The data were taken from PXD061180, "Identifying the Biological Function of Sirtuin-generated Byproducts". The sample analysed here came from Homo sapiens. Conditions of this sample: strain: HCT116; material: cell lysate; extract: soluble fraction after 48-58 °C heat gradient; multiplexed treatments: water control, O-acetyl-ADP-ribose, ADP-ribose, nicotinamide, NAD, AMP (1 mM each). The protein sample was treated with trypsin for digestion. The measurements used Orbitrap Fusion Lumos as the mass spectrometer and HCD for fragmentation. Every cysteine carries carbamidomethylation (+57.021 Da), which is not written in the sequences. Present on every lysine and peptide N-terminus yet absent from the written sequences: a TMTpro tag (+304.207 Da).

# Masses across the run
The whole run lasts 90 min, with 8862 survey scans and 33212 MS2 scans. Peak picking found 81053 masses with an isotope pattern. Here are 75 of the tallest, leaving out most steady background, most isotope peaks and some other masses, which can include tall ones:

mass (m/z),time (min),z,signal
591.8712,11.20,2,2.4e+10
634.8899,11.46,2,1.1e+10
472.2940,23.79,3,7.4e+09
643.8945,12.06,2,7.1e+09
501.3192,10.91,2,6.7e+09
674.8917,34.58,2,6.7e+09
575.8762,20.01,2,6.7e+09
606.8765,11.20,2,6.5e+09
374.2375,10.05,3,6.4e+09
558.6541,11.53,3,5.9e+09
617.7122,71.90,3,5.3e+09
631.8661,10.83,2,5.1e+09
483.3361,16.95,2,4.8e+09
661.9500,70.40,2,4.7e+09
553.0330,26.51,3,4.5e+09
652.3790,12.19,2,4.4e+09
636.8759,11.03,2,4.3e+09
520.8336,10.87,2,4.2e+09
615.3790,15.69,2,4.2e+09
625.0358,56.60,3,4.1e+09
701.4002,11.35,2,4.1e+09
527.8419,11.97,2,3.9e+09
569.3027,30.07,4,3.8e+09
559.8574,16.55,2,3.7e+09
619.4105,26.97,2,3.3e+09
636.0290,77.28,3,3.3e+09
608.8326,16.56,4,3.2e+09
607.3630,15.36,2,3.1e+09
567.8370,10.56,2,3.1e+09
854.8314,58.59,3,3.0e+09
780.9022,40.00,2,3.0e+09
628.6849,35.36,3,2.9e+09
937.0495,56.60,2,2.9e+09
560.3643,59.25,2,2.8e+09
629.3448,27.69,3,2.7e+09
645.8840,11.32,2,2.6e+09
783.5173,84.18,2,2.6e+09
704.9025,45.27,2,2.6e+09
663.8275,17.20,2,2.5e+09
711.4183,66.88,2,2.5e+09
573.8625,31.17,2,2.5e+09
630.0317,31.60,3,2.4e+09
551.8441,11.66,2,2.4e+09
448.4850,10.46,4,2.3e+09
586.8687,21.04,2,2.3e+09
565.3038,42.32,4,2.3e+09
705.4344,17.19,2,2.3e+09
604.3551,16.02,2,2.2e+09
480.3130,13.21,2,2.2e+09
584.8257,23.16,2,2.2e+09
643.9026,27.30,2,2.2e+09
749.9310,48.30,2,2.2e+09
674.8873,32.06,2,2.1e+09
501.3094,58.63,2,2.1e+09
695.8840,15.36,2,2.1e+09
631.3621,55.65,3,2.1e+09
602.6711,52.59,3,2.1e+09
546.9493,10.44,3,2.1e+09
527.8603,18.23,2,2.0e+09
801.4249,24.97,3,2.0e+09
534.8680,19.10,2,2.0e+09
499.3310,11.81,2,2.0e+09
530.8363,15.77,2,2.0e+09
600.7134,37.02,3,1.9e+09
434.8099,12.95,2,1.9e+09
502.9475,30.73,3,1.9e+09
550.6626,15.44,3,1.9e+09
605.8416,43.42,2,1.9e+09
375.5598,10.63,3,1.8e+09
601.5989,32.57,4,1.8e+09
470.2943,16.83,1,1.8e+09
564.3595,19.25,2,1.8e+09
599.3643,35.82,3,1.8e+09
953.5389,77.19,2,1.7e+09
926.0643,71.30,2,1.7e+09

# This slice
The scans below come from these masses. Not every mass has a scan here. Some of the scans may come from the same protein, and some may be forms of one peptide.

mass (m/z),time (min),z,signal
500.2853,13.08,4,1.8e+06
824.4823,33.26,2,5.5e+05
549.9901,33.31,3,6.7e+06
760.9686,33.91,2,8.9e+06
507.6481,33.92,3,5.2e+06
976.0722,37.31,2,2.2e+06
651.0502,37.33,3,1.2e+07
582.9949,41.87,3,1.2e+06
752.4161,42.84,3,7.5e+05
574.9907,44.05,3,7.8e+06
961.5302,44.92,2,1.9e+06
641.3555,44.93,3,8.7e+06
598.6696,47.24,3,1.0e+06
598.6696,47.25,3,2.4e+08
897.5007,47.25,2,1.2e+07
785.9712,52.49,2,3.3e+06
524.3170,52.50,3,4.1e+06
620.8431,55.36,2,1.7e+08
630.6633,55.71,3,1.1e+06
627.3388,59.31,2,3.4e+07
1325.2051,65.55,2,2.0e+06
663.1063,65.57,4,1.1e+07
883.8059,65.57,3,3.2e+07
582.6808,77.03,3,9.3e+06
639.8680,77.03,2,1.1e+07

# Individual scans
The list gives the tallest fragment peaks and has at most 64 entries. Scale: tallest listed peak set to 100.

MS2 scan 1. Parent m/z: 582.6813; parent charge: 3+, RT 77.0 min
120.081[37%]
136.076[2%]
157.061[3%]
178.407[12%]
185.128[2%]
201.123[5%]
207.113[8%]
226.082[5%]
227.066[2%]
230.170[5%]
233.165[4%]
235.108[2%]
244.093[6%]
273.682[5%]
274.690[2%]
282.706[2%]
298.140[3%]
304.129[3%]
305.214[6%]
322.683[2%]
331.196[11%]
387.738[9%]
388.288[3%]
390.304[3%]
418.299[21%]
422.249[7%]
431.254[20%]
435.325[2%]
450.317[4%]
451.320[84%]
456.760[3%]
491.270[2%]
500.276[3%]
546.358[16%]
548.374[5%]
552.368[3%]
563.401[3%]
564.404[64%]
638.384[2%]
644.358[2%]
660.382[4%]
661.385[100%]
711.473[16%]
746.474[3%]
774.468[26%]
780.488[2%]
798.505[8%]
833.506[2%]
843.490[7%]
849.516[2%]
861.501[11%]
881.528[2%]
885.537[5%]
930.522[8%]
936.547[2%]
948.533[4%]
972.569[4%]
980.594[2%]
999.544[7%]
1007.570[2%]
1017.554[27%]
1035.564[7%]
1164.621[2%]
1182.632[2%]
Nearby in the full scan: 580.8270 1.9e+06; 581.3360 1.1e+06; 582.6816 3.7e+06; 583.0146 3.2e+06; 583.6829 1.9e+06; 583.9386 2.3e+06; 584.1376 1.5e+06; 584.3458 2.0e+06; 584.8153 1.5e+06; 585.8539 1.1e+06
Best candidate: LQDLSSSFLK
Confidence in the match: secure, 99%
Close rivals: -
Fragment ions:
451.320 → y1 +K
564.404 → y2 +L
282.706 → y2²⁺
711.473 → y3 +F
798.505 → y4 +S
885.537 → y5 +S
972.569 → y6 +S
418.299 → b1 +L
546.358 → b2 +Q
661.385 → b3 +D
774.468 → b4 +L
861.501 → b5 +S
948.533 → b6 +S
1035.564 → b7 +S
1182.632 → b8 +F
780.488 → y4-H2O
644.358 → b3-NH3
843.490 → b5-H2O
930.522 → b6-H2O
1017.554 → b7-H2O
1164.621 → b8-H2O
390.304 → a1
746.474 → a4
833.506 → a5
1007.570 → a7
201.123 → int(LS)
207.113 → int(SF-CO)
235.108 → int(SF)
244.093 → int(QD)
120.081 → imm(F)
305.214 → tag ion

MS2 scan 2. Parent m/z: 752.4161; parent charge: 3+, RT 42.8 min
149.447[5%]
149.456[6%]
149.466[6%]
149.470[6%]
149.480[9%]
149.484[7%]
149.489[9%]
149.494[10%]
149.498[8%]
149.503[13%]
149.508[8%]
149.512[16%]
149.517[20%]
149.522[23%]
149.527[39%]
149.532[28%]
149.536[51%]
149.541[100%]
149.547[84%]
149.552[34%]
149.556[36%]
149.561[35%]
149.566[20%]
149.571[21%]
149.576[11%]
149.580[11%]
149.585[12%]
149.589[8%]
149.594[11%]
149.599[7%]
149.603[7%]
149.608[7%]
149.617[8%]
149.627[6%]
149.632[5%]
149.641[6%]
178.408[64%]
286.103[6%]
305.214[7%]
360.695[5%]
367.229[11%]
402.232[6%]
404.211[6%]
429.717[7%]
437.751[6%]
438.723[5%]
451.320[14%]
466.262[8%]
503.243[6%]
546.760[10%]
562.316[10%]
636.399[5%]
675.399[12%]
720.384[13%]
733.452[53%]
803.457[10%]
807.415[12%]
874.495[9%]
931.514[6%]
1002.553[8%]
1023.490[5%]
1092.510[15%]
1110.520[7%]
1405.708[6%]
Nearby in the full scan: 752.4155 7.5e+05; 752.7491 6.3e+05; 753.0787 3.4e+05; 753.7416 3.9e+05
Best candidate: ASEGASSESLLSVPGQK
Confidence in the match: probable, 90%
Close rivals: -
Fragment ions:
451.320 → y1 +K
636.399 → y3 +GQ
733.452 → y4 +P
367.229 → y4²⁺
720.384 → b5
807.415 → b6 +S
1023.490 → b8 +SE
1110.520 → b9 +S
1092.510 → b9-H2O
1405.708 → b12-H2O
305.214 → tag ion

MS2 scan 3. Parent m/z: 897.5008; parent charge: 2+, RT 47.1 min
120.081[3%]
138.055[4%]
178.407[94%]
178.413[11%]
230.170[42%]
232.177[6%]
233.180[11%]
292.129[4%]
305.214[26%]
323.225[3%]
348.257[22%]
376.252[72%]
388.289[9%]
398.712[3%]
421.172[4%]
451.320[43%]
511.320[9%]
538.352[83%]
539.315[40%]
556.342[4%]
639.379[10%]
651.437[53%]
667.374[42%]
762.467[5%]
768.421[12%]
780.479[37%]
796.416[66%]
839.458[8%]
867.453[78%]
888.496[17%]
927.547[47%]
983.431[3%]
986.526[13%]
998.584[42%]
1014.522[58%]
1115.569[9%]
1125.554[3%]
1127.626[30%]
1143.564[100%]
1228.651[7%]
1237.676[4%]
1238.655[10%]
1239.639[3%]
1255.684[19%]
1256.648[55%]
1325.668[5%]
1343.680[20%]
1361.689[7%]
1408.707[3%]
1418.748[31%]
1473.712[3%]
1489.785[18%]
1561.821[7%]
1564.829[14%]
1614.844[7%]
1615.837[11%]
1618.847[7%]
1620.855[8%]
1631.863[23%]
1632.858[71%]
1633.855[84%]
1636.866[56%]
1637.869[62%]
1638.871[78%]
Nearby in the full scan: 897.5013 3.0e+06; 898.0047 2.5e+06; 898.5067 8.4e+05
Best candidate: AYQEAFEISK
Confidence in the match: secure, 99%
Close rivals: -
Fragment ions:
451.320 → y1 +K
538.352 → y2 +S
651.437 → y3 +I
780.479 → y4 +E
927.547 → y5 +F
998.584 → y6 +A
1127.626 → y7 +E
1255.684 → y8 +Q
1418.748 → y9 +Y
376.252 → b1 +A
539.315 → b2 +Y
667.374 → b3 +Q
796.416 → b4 +E
867.453 → b5 +A
1014.522 → b6 +F
1143.564 → b7 +E
1256.648 → b8 +I
1343.680 → b9 +S
762.467 → y4-H2O
1237.676 → y8-H2O
1125.554 → b7-H2O
1325.668 → b9-H2O
348.257 → a1
511.320 → a2
639.379 → a3
768.421 → a4
839.458 → a5
986.526 → a6
1115.569 → a7
1228.651 → a8
888.496 → p-H2O²⁺
292.129 → int(YQ)
421.172 → int(YQE)
120.081 → imm(F)
305.214 → tag ion

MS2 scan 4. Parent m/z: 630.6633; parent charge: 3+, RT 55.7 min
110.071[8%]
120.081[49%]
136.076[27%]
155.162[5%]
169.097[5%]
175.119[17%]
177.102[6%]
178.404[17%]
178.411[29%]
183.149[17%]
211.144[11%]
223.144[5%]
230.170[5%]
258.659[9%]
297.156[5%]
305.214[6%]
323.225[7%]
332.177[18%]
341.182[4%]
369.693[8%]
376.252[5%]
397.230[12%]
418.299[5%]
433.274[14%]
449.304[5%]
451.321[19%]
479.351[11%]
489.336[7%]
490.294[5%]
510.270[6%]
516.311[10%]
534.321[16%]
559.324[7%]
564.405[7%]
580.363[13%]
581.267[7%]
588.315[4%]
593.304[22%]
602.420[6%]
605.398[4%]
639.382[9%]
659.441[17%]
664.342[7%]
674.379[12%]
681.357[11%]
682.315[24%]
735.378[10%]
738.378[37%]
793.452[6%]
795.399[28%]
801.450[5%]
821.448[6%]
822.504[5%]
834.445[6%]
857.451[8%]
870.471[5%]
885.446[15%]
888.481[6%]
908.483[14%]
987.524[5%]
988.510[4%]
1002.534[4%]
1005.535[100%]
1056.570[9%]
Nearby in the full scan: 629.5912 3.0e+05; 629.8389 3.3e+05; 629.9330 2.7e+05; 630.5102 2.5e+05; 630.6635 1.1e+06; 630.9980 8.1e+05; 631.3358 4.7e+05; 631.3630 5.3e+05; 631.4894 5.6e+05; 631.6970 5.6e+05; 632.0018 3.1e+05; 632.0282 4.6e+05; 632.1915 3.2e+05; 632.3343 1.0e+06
Best candidate: QTM(ox)GFPLLTYQDR
Confidence in the match: secure, 99%
Close rivals: -
Fragment ions:
175.119 → y1 +R
581.267 → y4 +YQD
682.315 → y5 +T
795.399 → y6 +L
908.483 → y7 +L
1005.535 → y8 +P
433.274 → b1 +Q
534.321 → b2 +T
681.357 → b3 +M(ox)
738.378 → b4 +G
885.446 → b5 +F
987.524 → y8-H2O
988.510 → y8-NH3
516.311 → b2-H2O
674.379 → b4-CH4SO
821.448 → b5-CH4SO
857.451 → a5
183.149 → int(PL-CO)
211.144 → int(PL)
120.081 → imm(F)
136.076 → imm(Y)
305.214 → tag ion

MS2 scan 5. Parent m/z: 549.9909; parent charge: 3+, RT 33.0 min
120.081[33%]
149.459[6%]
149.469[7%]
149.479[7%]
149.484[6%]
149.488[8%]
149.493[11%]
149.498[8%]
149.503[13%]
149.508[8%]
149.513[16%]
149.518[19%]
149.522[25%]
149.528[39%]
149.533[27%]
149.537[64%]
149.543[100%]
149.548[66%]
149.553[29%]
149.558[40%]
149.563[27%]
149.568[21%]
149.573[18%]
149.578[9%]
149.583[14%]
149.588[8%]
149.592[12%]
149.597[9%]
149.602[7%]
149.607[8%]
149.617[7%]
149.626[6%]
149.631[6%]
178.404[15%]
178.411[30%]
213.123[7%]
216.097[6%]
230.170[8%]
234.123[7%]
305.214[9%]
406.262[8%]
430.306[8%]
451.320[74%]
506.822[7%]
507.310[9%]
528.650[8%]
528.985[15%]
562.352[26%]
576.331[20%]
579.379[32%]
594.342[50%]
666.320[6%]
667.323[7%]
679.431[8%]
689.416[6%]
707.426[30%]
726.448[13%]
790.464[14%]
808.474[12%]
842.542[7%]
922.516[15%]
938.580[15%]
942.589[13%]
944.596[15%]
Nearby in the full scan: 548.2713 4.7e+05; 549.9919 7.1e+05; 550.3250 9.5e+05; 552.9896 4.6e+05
Best candidate: TTSLTNFQK
Confidence in the match: secure, 99%
Close rivals: -
Fragment ions:
451.320 → y1 +K
579.379 → y2 +Q
726.448 → y3 +F
406.262 → b1 +T
507.310 → b2 +T
594.342 → b3 +S
707.426 → b4 +L
808.474 → b5 +T
922.516 → b6 +N
562.352 → y2-NH3
576.331 → b3-H2O
689.416 → b4-H2O
790.464 → b5-H2O
679.431 → a4
120.081 → imm(F)
305.214 → tag ion

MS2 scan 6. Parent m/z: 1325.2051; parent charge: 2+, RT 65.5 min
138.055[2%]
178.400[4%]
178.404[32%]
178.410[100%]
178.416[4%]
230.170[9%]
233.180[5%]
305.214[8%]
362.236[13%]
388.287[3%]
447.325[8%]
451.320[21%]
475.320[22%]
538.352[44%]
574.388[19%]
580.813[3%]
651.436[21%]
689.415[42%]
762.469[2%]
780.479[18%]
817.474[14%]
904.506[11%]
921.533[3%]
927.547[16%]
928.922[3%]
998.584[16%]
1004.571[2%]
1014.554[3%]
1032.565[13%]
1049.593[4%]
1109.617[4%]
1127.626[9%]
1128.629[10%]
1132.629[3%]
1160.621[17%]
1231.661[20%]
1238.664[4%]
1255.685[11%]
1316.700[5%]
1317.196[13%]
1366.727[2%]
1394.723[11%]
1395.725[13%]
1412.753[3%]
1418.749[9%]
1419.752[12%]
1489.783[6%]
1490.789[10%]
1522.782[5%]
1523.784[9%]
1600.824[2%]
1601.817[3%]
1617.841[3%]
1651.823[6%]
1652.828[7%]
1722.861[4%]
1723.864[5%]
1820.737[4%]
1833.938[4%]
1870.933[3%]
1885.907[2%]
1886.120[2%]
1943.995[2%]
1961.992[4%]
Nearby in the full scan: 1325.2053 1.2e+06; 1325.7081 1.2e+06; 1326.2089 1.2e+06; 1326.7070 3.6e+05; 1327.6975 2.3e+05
Against scan 3, the neutral mass is about 855.41 Da heavier. Recurring here: scan 3's y2, y3, y4, y5, y6, y7, y8 and y9. Moved by the same mass: scan 3's b1 to 1231.661 (b9 here), b2 to 1394.723 (b10 here), b3 to 1522.782 (b11 here), b4 to 1651.823 (b12 here), b5 to 1722.861 (b13 here).
Best candidate: GIVDQSQQAYQEAFEISK
Confidence in the match: secure, 99%
Close rivals: -
Fragment ions:
451.320 → y1 +K
538.352 → y2 +S
651.436 → y3 +I
780.479 → y4 +E
927.547 → y5 +F
998.584 → y6 +A
1127.626 → y7 +E
1255.685 → y8 +Q
1418.749 → y9 +Y
1489.783 → y10 +A
1617.841 → y11 +Q
362.236 → b1 +G
475.320 → b2 +I
574.388 → b3 +V
689.415 → b4 +D
817.474 → b5 +Q
904.506 → b6 +S
1032.565 → b7 +Q
1160.621 → b8 +Q
1231.661 → b9 +A
1394.723 → b10 +Y
1522.782 → b11 +Q
1651.823 → b12 +E
1722.861 → b13 +A
762.469 → y4-H2O
1109.617 → y7-H2O
1238.664 → y8-NH3
1600.824 → y11-NH3
1014.554 → b7-H2O
447.325 → a2
1004.571 → a7
1132.629 → a8
1366.727 → a10
1316.700 → p-NH3²⁺
305.214 → tag ion
1128.629 → y7 13C
1317.196 → p-NH3²⁺ 13C
1395.725 → b10 13C
1419.752 → y9 13C
1490.789 → y10 13C
1523.784 → b11 13C
1601.817 → y11-NH3 13C
1652.828 → b12 13C
1723.864 → b13 13C

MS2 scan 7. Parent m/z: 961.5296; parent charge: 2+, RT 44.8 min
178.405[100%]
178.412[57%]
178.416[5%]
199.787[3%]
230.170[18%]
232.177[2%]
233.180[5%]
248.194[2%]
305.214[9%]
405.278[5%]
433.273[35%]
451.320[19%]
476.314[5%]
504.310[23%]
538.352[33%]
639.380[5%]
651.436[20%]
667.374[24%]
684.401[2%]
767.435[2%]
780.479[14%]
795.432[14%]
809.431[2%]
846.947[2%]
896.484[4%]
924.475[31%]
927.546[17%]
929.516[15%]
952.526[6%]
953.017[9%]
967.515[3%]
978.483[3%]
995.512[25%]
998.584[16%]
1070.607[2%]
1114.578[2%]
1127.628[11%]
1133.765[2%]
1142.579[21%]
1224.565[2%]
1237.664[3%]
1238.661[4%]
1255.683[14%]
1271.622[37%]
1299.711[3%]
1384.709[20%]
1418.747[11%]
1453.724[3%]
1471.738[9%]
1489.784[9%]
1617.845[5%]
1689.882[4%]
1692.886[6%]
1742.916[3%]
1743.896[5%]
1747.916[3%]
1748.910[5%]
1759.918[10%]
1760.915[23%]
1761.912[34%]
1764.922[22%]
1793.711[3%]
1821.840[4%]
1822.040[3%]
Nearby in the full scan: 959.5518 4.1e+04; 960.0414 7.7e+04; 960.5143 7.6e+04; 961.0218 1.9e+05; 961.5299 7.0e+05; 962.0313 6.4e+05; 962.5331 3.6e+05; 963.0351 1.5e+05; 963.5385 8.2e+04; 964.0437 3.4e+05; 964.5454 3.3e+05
Against scan 3, the neutral mass is about 128.06 Da heavier. The peaks in common include that scan's y2, y3, y4, y5, y6, y7, y8 and y9. Moved by the same mass: scan 3's b1 to 504.310 (b2 here), b2 to 667.374 (b3 here), b3 to 795.432 (b4 here), b4 to 924.475 (b5 here), b5 to 995.512 (b6 here).
Best candidate: QAYQEAFEISK
Confidence in the match: secure, 99%
Close rivals: -
Fragment ions:
451.320 → y1 +K
538.352 → y2 +S
651.436 → y3 +I
780.479 → y4 +E
927.546 → y5 +F
998.584 → y6 +A
1127.628 → y7 +E
1255.683 → y8 +Q
1418.747 → y9 +Y
1489.784 → y10 +A
433.273 → b1 +Q
504.310 → b2 +A
667.374 → b3 +Y
795.432 → b4 +Q
924.475 → b5 +E
995.512 → b6 +A
1142.579 → b7 +F
1271.622 → b8 +E
1384.709 → b9 +I
1471.738 → b10 +S
1237.664 → y8-H2O
1238.661 → y8-NH3
978.483 → b6-NH3
1453.724 → b10-H2O
405.278 → a1
476.314 → a2
639.380 → a3
767.435 → a4
896.484 → a5
967.515 → a6
952.526 → p-H2O²⁺
953.017 → p-NH3²⁺
305.214 → tag ion

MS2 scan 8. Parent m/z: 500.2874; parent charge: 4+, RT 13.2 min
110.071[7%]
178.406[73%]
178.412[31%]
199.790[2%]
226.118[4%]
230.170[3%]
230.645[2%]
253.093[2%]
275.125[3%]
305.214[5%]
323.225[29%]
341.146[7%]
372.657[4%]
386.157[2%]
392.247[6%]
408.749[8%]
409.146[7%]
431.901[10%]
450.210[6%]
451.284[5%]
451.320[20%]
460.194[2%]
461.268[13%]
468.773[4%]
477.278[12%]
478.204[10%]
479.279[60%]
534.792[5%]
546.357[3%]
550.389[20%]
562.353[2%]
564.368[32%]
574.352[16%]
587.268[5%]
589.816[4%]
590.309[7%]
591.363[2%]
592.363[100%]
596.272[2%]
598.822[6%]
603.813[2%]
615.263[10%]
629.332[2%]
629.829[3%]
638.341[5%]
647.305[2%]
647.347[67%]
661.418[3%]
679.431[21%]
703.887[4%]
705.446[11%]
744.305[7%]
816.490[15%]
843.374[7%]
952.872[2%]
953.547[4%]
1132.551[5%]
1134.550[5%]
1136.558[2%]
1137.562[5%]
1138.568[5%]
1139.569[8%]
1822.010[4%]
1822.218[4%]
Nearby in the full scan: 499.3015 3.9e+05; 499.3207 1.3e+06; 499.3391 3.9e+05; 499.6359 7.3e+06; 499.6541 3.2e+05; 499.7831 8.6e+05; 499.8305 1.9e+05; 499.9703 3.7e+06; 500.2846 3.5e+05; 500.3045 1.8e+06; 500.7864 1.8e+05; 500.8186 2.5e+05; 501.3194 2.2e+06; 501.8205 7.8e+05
Best candidate: SSIIPQDHHEVK
Confidence in the match: secure, 99%
Close rivals: -
Fragment ions:
451.320 → y1 +K
550.389 → y2 +V
679.431 → y3 +E
816.490 → y4 +H
408.749 → y4²⁺
953.547 → y5 +H
477.278 → y5²⁺
534.792 → y6²⁺ +D
598.822 → y7²⁺ +Q
647.347 → y8²⁺ +P
431.901 → y8³⁺
703.887 → y9²⁺ +I
392.247 → b1 +S
479.279 → b2 +S
592.363 → b3 +I
705.446 → b4 +I
661.418 → y3-H2O
589.816 → y7-H2O²⁺
590.309 → y7-NH3²⁺
638.341 → y8-H2O²⁺
461.268 → b2-H2O
574.352 → b3-H2O
451.284 → a2
564.368 → a3
226.118 → int(PQ)
253.093 → int(DH)
275.125 → int(HH)
341.146 → int(PQD)
478.204 → int(PQDH)
615.263 → int(PQDHH)
744.305 → int(PQDHHE)
110.071 → imm(H)
305.214 → tag ion

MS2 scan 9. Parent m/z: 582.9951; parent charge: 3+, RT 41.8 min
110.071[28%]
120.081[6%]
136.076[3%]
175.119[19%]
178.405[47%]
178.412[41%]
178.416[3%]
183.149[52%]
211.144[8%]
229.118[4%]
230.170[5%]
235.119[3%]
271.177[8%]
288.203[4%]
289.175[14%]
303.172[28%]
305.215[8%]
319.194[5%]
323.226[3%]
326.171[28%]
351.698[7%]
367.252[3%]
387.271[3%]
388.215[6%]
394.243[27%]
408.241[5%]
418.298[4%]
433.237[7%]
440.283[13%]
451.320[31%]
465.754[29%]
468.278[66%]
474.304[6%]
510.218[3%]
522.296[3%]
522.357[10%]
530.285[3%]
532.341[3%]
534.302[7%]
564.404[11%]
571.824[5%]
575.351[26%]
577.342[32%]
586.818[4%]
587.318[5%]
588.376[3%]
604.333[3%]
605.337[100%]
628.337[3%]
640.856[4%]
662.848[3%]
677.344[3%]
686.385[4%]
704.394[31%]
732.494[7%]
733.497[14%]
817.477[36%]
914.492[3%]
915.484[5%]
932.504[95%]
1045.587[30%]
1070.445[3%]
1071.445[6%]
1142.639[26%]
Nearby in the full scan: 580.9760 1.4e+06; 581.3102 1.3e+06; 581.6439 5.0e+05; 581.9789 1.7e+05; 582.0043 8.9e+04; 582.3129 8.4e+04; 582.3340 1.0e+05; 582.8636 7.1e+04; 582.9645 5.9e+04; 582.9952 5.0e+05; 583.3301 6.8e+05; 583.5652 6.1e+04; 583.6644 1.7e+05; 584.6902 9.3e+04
Best candidate: YHPIDIETSVIR
Confidence in the match: secure, 99%
Close rivals: -
Fragment ions:
175.119 → y1 +R
288.203 → y2 +I
387.271 → y3 +V
474.304 → y4 +S
575.351 → y5 +T
704.394 → y6 +E
817.477 → y7 +I
932.504 → y8 +D
1045.587 → y9 +I
1142.639 → y10 +P
571.824 → y10²⁺
468.278 → b1 +Y
605.337 → b2 +H
303.172 → b2²⁺
351.698 → b3²⁺ +P
408.241 → b4²⁺ +I
465.754 → b5²⁺ +D
522.296 → b6²⁺ +I
586.818 → b7²⁺ +E
271.177 → y2-NH3
686.385 → y6-H2O
914.492 → y8-H2O
915.484 → y8-NH3
628.337 → b8-H2O²⁺
440.283 → a1
577.342 → a2
183.149 → int(PI-CO)
211.144 → int(PI)
229.118 → int(ID)
235.119 → int(HP)
326.171 → int(PID)
110.071 → imm(H)
136.076 → imm(Y)
305.215 → tag ion
587.318 → b7²⁺ 13C

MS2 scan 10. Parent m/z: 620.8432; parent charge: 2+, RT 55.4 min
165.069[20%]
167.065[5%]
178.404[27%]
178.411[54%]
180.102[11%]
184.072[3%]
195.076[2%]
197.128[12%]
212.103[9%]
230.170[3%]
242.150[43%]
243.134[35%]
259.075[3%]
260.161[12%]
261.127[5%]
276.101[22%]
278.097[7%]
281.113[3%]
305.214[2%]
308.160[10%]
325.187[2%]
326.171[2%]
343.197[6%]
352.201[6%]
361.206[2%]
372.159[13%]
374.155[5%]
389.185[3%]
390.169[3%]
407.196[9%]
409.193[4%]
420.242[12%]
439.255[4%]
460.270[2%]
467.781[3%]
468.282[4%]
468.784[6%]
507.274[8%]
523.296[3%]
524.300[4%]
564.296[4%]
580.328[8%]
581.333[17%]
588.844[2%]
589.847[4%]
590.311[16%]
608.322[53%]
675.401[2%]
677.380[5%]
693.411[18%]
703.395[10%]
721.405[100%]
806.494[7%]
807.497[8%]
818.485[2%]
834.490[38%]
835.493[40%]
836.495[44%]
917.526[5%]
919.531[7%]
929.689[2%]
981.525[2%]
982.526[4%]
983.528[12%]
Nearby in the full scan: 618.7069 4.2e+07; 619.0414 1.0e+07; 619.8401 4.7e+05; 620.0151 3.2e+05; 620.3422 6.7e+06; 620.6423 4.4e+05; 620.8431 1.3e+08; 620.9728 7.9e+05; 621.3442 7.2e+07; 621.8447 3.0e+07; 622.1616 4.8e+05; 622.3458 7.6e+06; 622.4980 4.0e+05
Best candidate: DSTLIM(ox)QL
Confidence in the match: secure, 99%
Close rivals: -
Fragment ions:
260.161 → y2 +QL
407.196 → y3 +M(ox)
420.242 → b1 +D
507.274 → b2 +S
608.322 → b3 +T
721.405 → b4 +L
834.490 → b5 +I
981.525 → b6 +M(ox)
242.150 → y2-H2O
243.134 → y2-NH3
343.197 → y3-CH4SO
389.185 → y3-H2O
390.169 → y3-NH3
590.311 → b3-H2O
703.395 → b4-H2O
917.526 → b6-CH4SO
580.328 → a3
693.411 → a4
806.494 → a5
588.844 → p-CH4SO²⁺
305.214 → tag ion
835.493 → b5 13C

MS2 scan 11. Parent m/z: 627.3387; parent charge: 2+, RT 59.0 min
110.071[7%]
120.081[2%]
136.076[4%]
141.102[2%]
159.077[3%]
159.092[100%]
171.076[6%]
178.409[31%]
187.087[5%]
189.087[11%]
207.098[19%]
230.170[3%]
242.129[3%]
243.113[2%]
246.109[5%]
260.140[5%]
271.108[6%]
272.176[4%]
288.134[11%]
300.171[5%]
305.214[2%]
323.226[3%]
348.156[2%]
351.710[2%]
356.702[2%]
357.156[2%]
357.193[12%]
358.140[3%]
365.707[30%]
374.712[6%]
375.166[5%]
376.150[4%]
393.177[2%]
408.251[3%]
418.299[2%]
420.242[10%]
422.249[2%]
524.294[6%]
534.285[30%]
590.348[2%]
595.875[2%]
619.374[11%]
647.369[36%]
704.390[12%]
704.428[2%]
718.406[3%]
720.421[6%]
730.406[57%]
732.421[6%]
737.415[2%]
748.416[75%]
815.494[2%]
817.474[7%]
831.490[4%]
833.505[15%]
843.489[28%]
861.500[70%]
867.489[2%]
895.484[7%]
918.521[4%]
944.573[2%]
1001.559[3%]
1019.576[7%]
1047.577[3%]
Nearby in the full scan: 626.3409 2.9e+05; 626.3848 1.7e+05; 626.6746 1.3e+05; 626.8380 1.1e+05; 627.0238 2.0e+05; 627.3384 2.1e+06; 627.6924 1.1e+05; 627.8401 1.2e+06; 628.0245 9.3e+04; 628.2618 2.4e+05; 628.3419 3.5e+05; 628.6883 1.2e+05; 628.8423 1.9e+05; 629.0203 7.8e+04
Best candidate: DNLTLWTS
Confidence in the match: secure, 99%
Close rivals: -
Fragment ions:
207.098 → y2 +TS
393.177 → y3 +W
420.242 → b1 +D
534.285 → b2 +N
647.369 → b3 +L
748.416 → b4 +T
861.500 → b5 +L
1047.577 → b6 +W
189.087 → y2-H2O
375.166 → y3-H2O
730.406 → b4-H2O
843.489 → b5-H2O
619.374 → a3
720.421 → a4
833.505 → a5
260.140 → int(WT-CO)
272.176 → int(LW-CO)
288.134 → int(WT)
300.171 → int(LW)
159.092 → imm(W)
305.214 → tag ion

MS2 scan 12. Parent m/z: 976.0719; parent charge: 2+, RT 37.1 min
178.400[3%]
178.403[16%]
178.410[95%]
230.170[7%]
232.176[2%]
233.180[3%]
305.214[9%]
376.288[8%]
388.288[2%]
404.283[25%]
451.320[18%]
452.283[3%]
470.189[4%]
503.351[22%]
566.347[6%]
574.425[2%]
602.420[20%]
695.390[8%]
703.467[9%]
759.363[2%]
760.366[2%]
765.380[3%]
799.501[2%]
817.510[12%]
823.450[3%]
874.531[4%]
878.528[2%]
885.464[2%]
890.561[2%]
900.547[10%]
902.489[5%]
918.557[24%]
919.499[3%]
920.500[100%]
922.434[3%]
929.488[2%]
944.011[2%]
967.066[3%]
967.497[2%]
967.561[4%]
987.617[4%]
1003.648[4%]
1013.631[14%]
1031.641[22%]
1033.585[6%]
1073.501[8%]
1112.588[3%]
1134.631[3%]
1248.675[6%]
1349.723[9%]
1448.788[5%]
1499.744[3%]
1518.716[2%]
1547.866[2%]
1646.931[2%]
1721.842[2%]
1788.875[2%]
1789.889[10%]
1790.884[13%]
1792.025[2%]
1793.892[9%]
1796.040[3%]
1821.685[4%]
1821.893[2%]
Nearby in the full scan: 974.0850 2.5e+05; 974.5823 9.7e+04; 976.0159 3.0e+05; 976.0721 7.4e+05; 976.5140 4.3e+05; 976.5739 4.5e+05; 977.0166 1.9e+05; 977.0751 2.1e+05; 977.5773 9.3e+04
Best candidate: VVVTNTIPQEDK
Confidence in the match: secure, 99%
Close rivals: -
Fragment ions:
451.320 → y1 +K
566.347 → y2 +D
695.390 → y3 +E
823.450 → y4 +Q
920.500 → y5 +P
1033.585 → y6 +I
1134.631 → y7 +T
1248.675 → y8 +N
1349.723 → y9 +T
1448.788 → y10 +V
1547.866 → y11 +V
404.283 → b1 +V
503.351 → b2 +V
602.420 → b3 +V
703.467 → b4 +T
817.510 → b5 +N
918.557 → b6 +T
1031.641 → b7 +I
902.489 → y5-H2O
799.501 → b5-H2O
900.547 → b6-H2O
1013.631 → b7-H2O
376.288 → a1
574.425 → a3
890.561 → a6
1003.648 → a7
967.066 → p-H2O²⁺
967.561 → p-NH3²⁺
470.189 → int(PQED)
305.214 → tag ion

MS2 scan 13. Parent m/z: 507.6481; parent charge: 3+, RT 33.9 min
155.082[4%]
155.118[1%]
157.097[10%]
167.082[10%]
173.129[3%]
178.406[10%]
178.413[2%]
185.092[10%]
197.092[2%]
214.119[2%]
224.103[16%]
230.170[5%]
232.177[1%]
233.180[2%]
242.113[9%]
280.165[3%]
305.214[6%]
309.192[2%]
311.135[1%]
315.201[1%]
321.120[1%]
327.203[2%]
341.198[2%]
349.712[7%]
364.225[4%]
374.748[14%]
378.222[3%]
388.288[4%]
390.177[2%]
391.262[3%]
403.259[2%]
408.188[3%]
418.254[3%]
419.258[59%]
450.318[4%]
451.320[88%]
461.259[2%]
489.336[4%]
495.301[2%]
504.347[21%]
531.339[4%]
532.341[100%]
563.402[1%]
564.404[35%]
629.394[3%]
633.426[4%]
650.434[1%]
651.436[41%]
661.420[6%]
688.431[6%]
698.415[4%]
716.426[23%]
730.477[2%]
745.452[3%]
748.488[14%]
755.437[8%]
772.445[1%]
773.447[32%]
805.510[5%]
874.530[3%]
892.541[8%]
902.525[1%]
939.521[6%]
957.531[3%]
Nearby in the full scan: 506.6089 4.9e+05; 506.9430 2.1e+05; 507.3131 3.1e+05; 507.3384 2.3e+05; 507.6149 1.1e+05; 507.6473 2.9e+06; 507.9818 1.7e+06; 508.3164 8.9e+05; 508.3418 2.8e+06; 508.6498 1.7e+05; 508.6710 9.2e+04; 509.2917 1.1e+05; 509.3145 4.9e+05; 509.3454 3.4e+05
Best candidate: NLPSGPSLK
Confidence in the match: secure, 99%
Close rivals: -
Fragment ions:
451.320 → y1 +K
564.404 → y2 +L
651.436 → y3 +S
748.488 → y4 +P
374.748 → y4²⁺
805.510 → y5 +G
403.259 → y5²⁺
892.541 → y6 +S
495.301 → y7²⁺ +P
419.258 → b1 +N
532.341 → b2 +L
629.394 → b3 +P
716.426 → b4 +S
773.447 → b5 +G
957.531 → b7 +PS
633.426 → y3-H2O
730.477 → y4-H2O
874.530 → y6-H2O
698.415 → b4-H2O
755.437 → b5-H2O
939.521 → b7-H2O
391.262 → a1
504.347 → a2
688.431 → a4
745.452 → a5
155.082 → int(GP)
157.097 → int(PS-CO)
167.082 → int(PS-H2O)
185.092 → int(PS)
224.103 → int(PSG-H2O)
242.113 → int(PSG)
305.214 → tag ion

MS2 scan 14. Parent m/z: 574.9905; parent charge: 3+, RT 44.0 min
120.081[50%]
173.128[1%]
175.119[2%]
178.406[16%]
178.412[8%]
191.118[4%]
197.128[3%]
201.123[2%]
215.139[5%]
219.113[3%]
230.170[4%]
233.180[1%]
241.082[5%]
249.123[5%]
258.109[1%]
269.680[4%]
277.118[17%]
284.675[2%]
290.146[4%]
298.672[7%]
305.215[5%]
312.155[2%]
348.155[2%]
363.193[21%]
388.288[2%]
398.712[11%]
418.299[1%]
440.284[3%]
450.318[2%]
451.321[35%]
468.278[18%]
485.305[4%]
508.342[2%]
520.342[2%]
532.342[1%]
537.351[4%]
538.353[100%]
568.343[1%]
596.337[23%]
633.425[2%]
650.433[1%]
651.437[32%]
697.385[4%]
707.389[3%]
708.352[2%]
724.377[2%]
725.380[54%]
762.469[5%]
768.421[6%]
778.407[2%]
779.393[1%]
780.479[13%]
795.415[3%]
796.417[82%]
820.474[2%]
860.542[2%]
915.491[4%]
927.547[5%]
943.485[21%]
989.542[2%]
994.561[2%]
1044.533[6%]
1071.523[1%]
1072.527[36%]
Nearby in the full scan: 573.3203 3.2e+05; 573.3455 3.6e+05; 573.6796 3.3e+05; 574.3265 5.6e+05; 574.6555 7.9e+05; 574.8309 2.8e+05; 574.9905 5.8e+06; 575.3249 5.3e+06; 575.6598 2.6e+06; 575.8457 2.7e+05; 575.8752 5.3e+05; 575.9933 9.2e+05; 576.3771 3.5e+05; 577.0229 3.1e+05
Compared with scan 3, the neutral mass is about 71.04 Da lighter. Shared peaks include scan 3's y1, y2, y3, y4 and y5. Shifted by that mass: that scan's b2 to 468.278 (b1 here), b3 to 596.337 (b2 here), b4 to 725.380 (b3 here), b5 to 796.417 (b4 here), b6 to 943.485 (b5 here).
Best candidate: YQEAFEISK
Confidence in the match: secure, 99%
Close rivals: -
Fragment ions:
451.321 → y1 +K
538.353 → y2 +S
269.680 → y2²⁺
651.437 → y3 +I
780.479 → y4 +E
927.547 → y5 +F
468.278 → b1 +Y
596.337 → b2 +Q
725.380 → b3 +E
796.417 → b4 +A
943.485 → b5 +F
1072.527 → b6 +E
520.342 → y2-H2O
633.425 → y3-H2O
762.469 → y4-H2O
708.352 → b3-NH3
778.407 → b4-H2O
779.393 → b4-NH3
440.284 → a1
568.343 → a2
697.385 → a3
768.421 → a4
915.491 → a5
1044.533 → a6
173.128 → int(IS-CO)
191.118 → int(AF-CO)
201.123 → int(IS)
219.113 → int(AF)
249.123 → int(FE-CO)
258.109 → int(QE)
277.118 → int(FE)
348.155 → int(EAF)
120.081 → imm(F)
305.215 → tag ion

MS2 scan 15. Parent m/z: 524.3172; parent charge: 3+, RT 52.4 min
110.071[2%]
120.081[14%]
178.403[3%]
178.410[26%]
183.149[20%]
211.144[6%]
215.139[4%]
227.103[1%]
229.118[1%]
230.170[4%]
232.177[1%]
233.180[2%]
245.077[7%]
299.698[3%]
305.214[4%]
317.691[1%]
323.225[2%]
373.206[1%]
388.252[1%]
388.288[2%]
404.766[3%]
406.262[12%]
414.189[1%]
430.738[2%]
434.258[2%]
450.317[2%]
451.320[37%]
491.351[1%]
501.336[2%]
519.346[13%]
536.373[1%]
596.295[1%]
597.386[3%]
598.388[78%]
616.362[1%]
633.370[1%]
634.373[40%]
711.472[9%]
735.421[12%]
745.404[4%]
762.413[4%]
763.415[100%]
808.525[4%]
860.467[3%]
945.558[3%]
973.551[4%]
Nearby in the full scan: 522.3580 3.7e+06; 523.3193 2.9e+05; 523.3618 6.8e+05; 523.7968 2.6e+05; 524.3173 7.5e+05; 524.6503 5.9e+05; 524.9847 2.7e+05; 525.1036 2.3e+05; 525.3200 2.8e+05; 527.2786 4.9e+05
Best candidate: TIDEPIFK
Confidence in the match: secure, 99%
Close rivals: -
Fragment ions:
451.320 → y1 +K
598.388 → y2 +F
299.698 → y2²⁺
711.472 → y3 +I
808.525 → y4 +P
404.766 → y4²⁺
406.262 → b1 +T
519.346 → b2 +I
634.373 → b3 +D
763.415 → b4 +E
860.467 → b5 +P
973.551 → b6 +I
501.336 → b2-H2O
616.362 → b3-H2O
745.404 → b4-H2O
491.351 → a2
735.421 → a4
945.558 → a6
183.149 → int(PI-CO)
211.144 → int(PI)
227.103 → int(EP)
229.118 → int(ID)
245.077 → int(DE)
120.081 → imm(F)
305.214 → tag ion

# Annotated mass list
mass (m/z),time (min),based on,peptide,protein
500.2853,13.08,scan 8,SSIIPQDHHEVK,DMXL2
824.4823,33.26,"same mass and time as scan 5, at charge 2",TTSLTNFQK,STX7
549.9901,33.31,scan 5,TTSLTNFQK,STX7
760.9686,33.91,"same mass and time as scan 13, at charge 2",NLPSGPSLK,POLR1B
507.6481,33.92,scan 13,NLPSGPSLK,POLR1B
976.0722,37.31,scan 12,VVVTNTIPQEDK,PRPS2 (or a close relative)
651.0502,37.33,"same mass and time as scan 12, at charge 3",VVVTNTIPQEDK,PRPS2 (or a close relative)
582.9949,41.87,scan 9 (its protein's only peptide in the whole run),YHPIDIETSVIR,DIP2C (or a close relative) (rests on one peptide)
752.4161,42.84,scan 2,ASEGASSESLLSVPGQK,DMXL2
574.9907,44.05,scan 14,YQEAFEISK,YWHAZ (or a close relative)
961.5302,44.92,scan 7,QAYQEAFEISK,YWHAZ (or a close relative)
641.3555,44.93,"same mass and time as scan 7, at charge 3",QAYQEAFEISK,YWHAZ (or a close relative)
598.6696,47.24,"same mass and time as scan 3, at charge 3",AYQEAFEISK,YWHAZ (or a close relative)
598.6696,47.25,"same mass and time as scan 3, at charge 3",AYQEAFEISK,YWHAZ (or a close relative)
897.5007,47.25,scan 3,AYQEAFEISK,YWHAZ (or a close relative)
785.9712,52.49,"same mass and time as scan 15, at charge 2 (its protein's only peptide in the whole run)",TIDEPIFK,PUS7L (rests on one peptide)
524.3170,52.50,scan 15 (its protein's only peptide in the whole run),TIDEPIFK,PUS7L (rests on one peptide)
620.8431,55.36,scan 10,DSTLIM(ox)QL,YWHAZ (or a close relative)
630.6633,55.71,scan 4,QTM(ox)GFPLLTYQDR,POLR1B
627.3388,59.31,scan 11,DNLTLWTS,YWHAZ (or a close relative)
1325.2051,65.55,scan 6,GIVDQSQQAYQEAFEISK,YWHAZ
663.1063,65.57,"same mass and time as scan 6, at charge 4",GIVDQSQQAYQEAFEISK,YWHAZ
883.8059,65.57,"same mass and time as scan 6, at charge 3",GIVDQSQQAYQEAFEISK,YWHAZ
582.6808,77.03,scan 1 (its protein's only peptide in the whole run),LQDLSSSFLK,NOP9 (rests on one peptide)
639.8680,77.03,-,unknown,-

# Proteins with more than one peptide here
- Scans 2 and 8: 2 peptides of DmX-like protein 2 (DMXL2, Q8TDJ6). These scans cover residues 205-216 and 924-940 of its 3036 residues.
- Scans 3, 6, 7, 10, 11 and 14: 6 peptides of 14-3-3 protein zeta/delta (YWHAZ, P63104). These scans cover residues 140-157, 213-220 and 223-230 of its 245 residues. 5 of the peptides could also come from a close relative.
- Scans 4 and 13: 2 peptides of DNA-directed RNA polymerase I subunit RPA2 (POLR1B, Q9H9Y6). These scans cover residues 9-17 and 694-706 of its 1135 residues.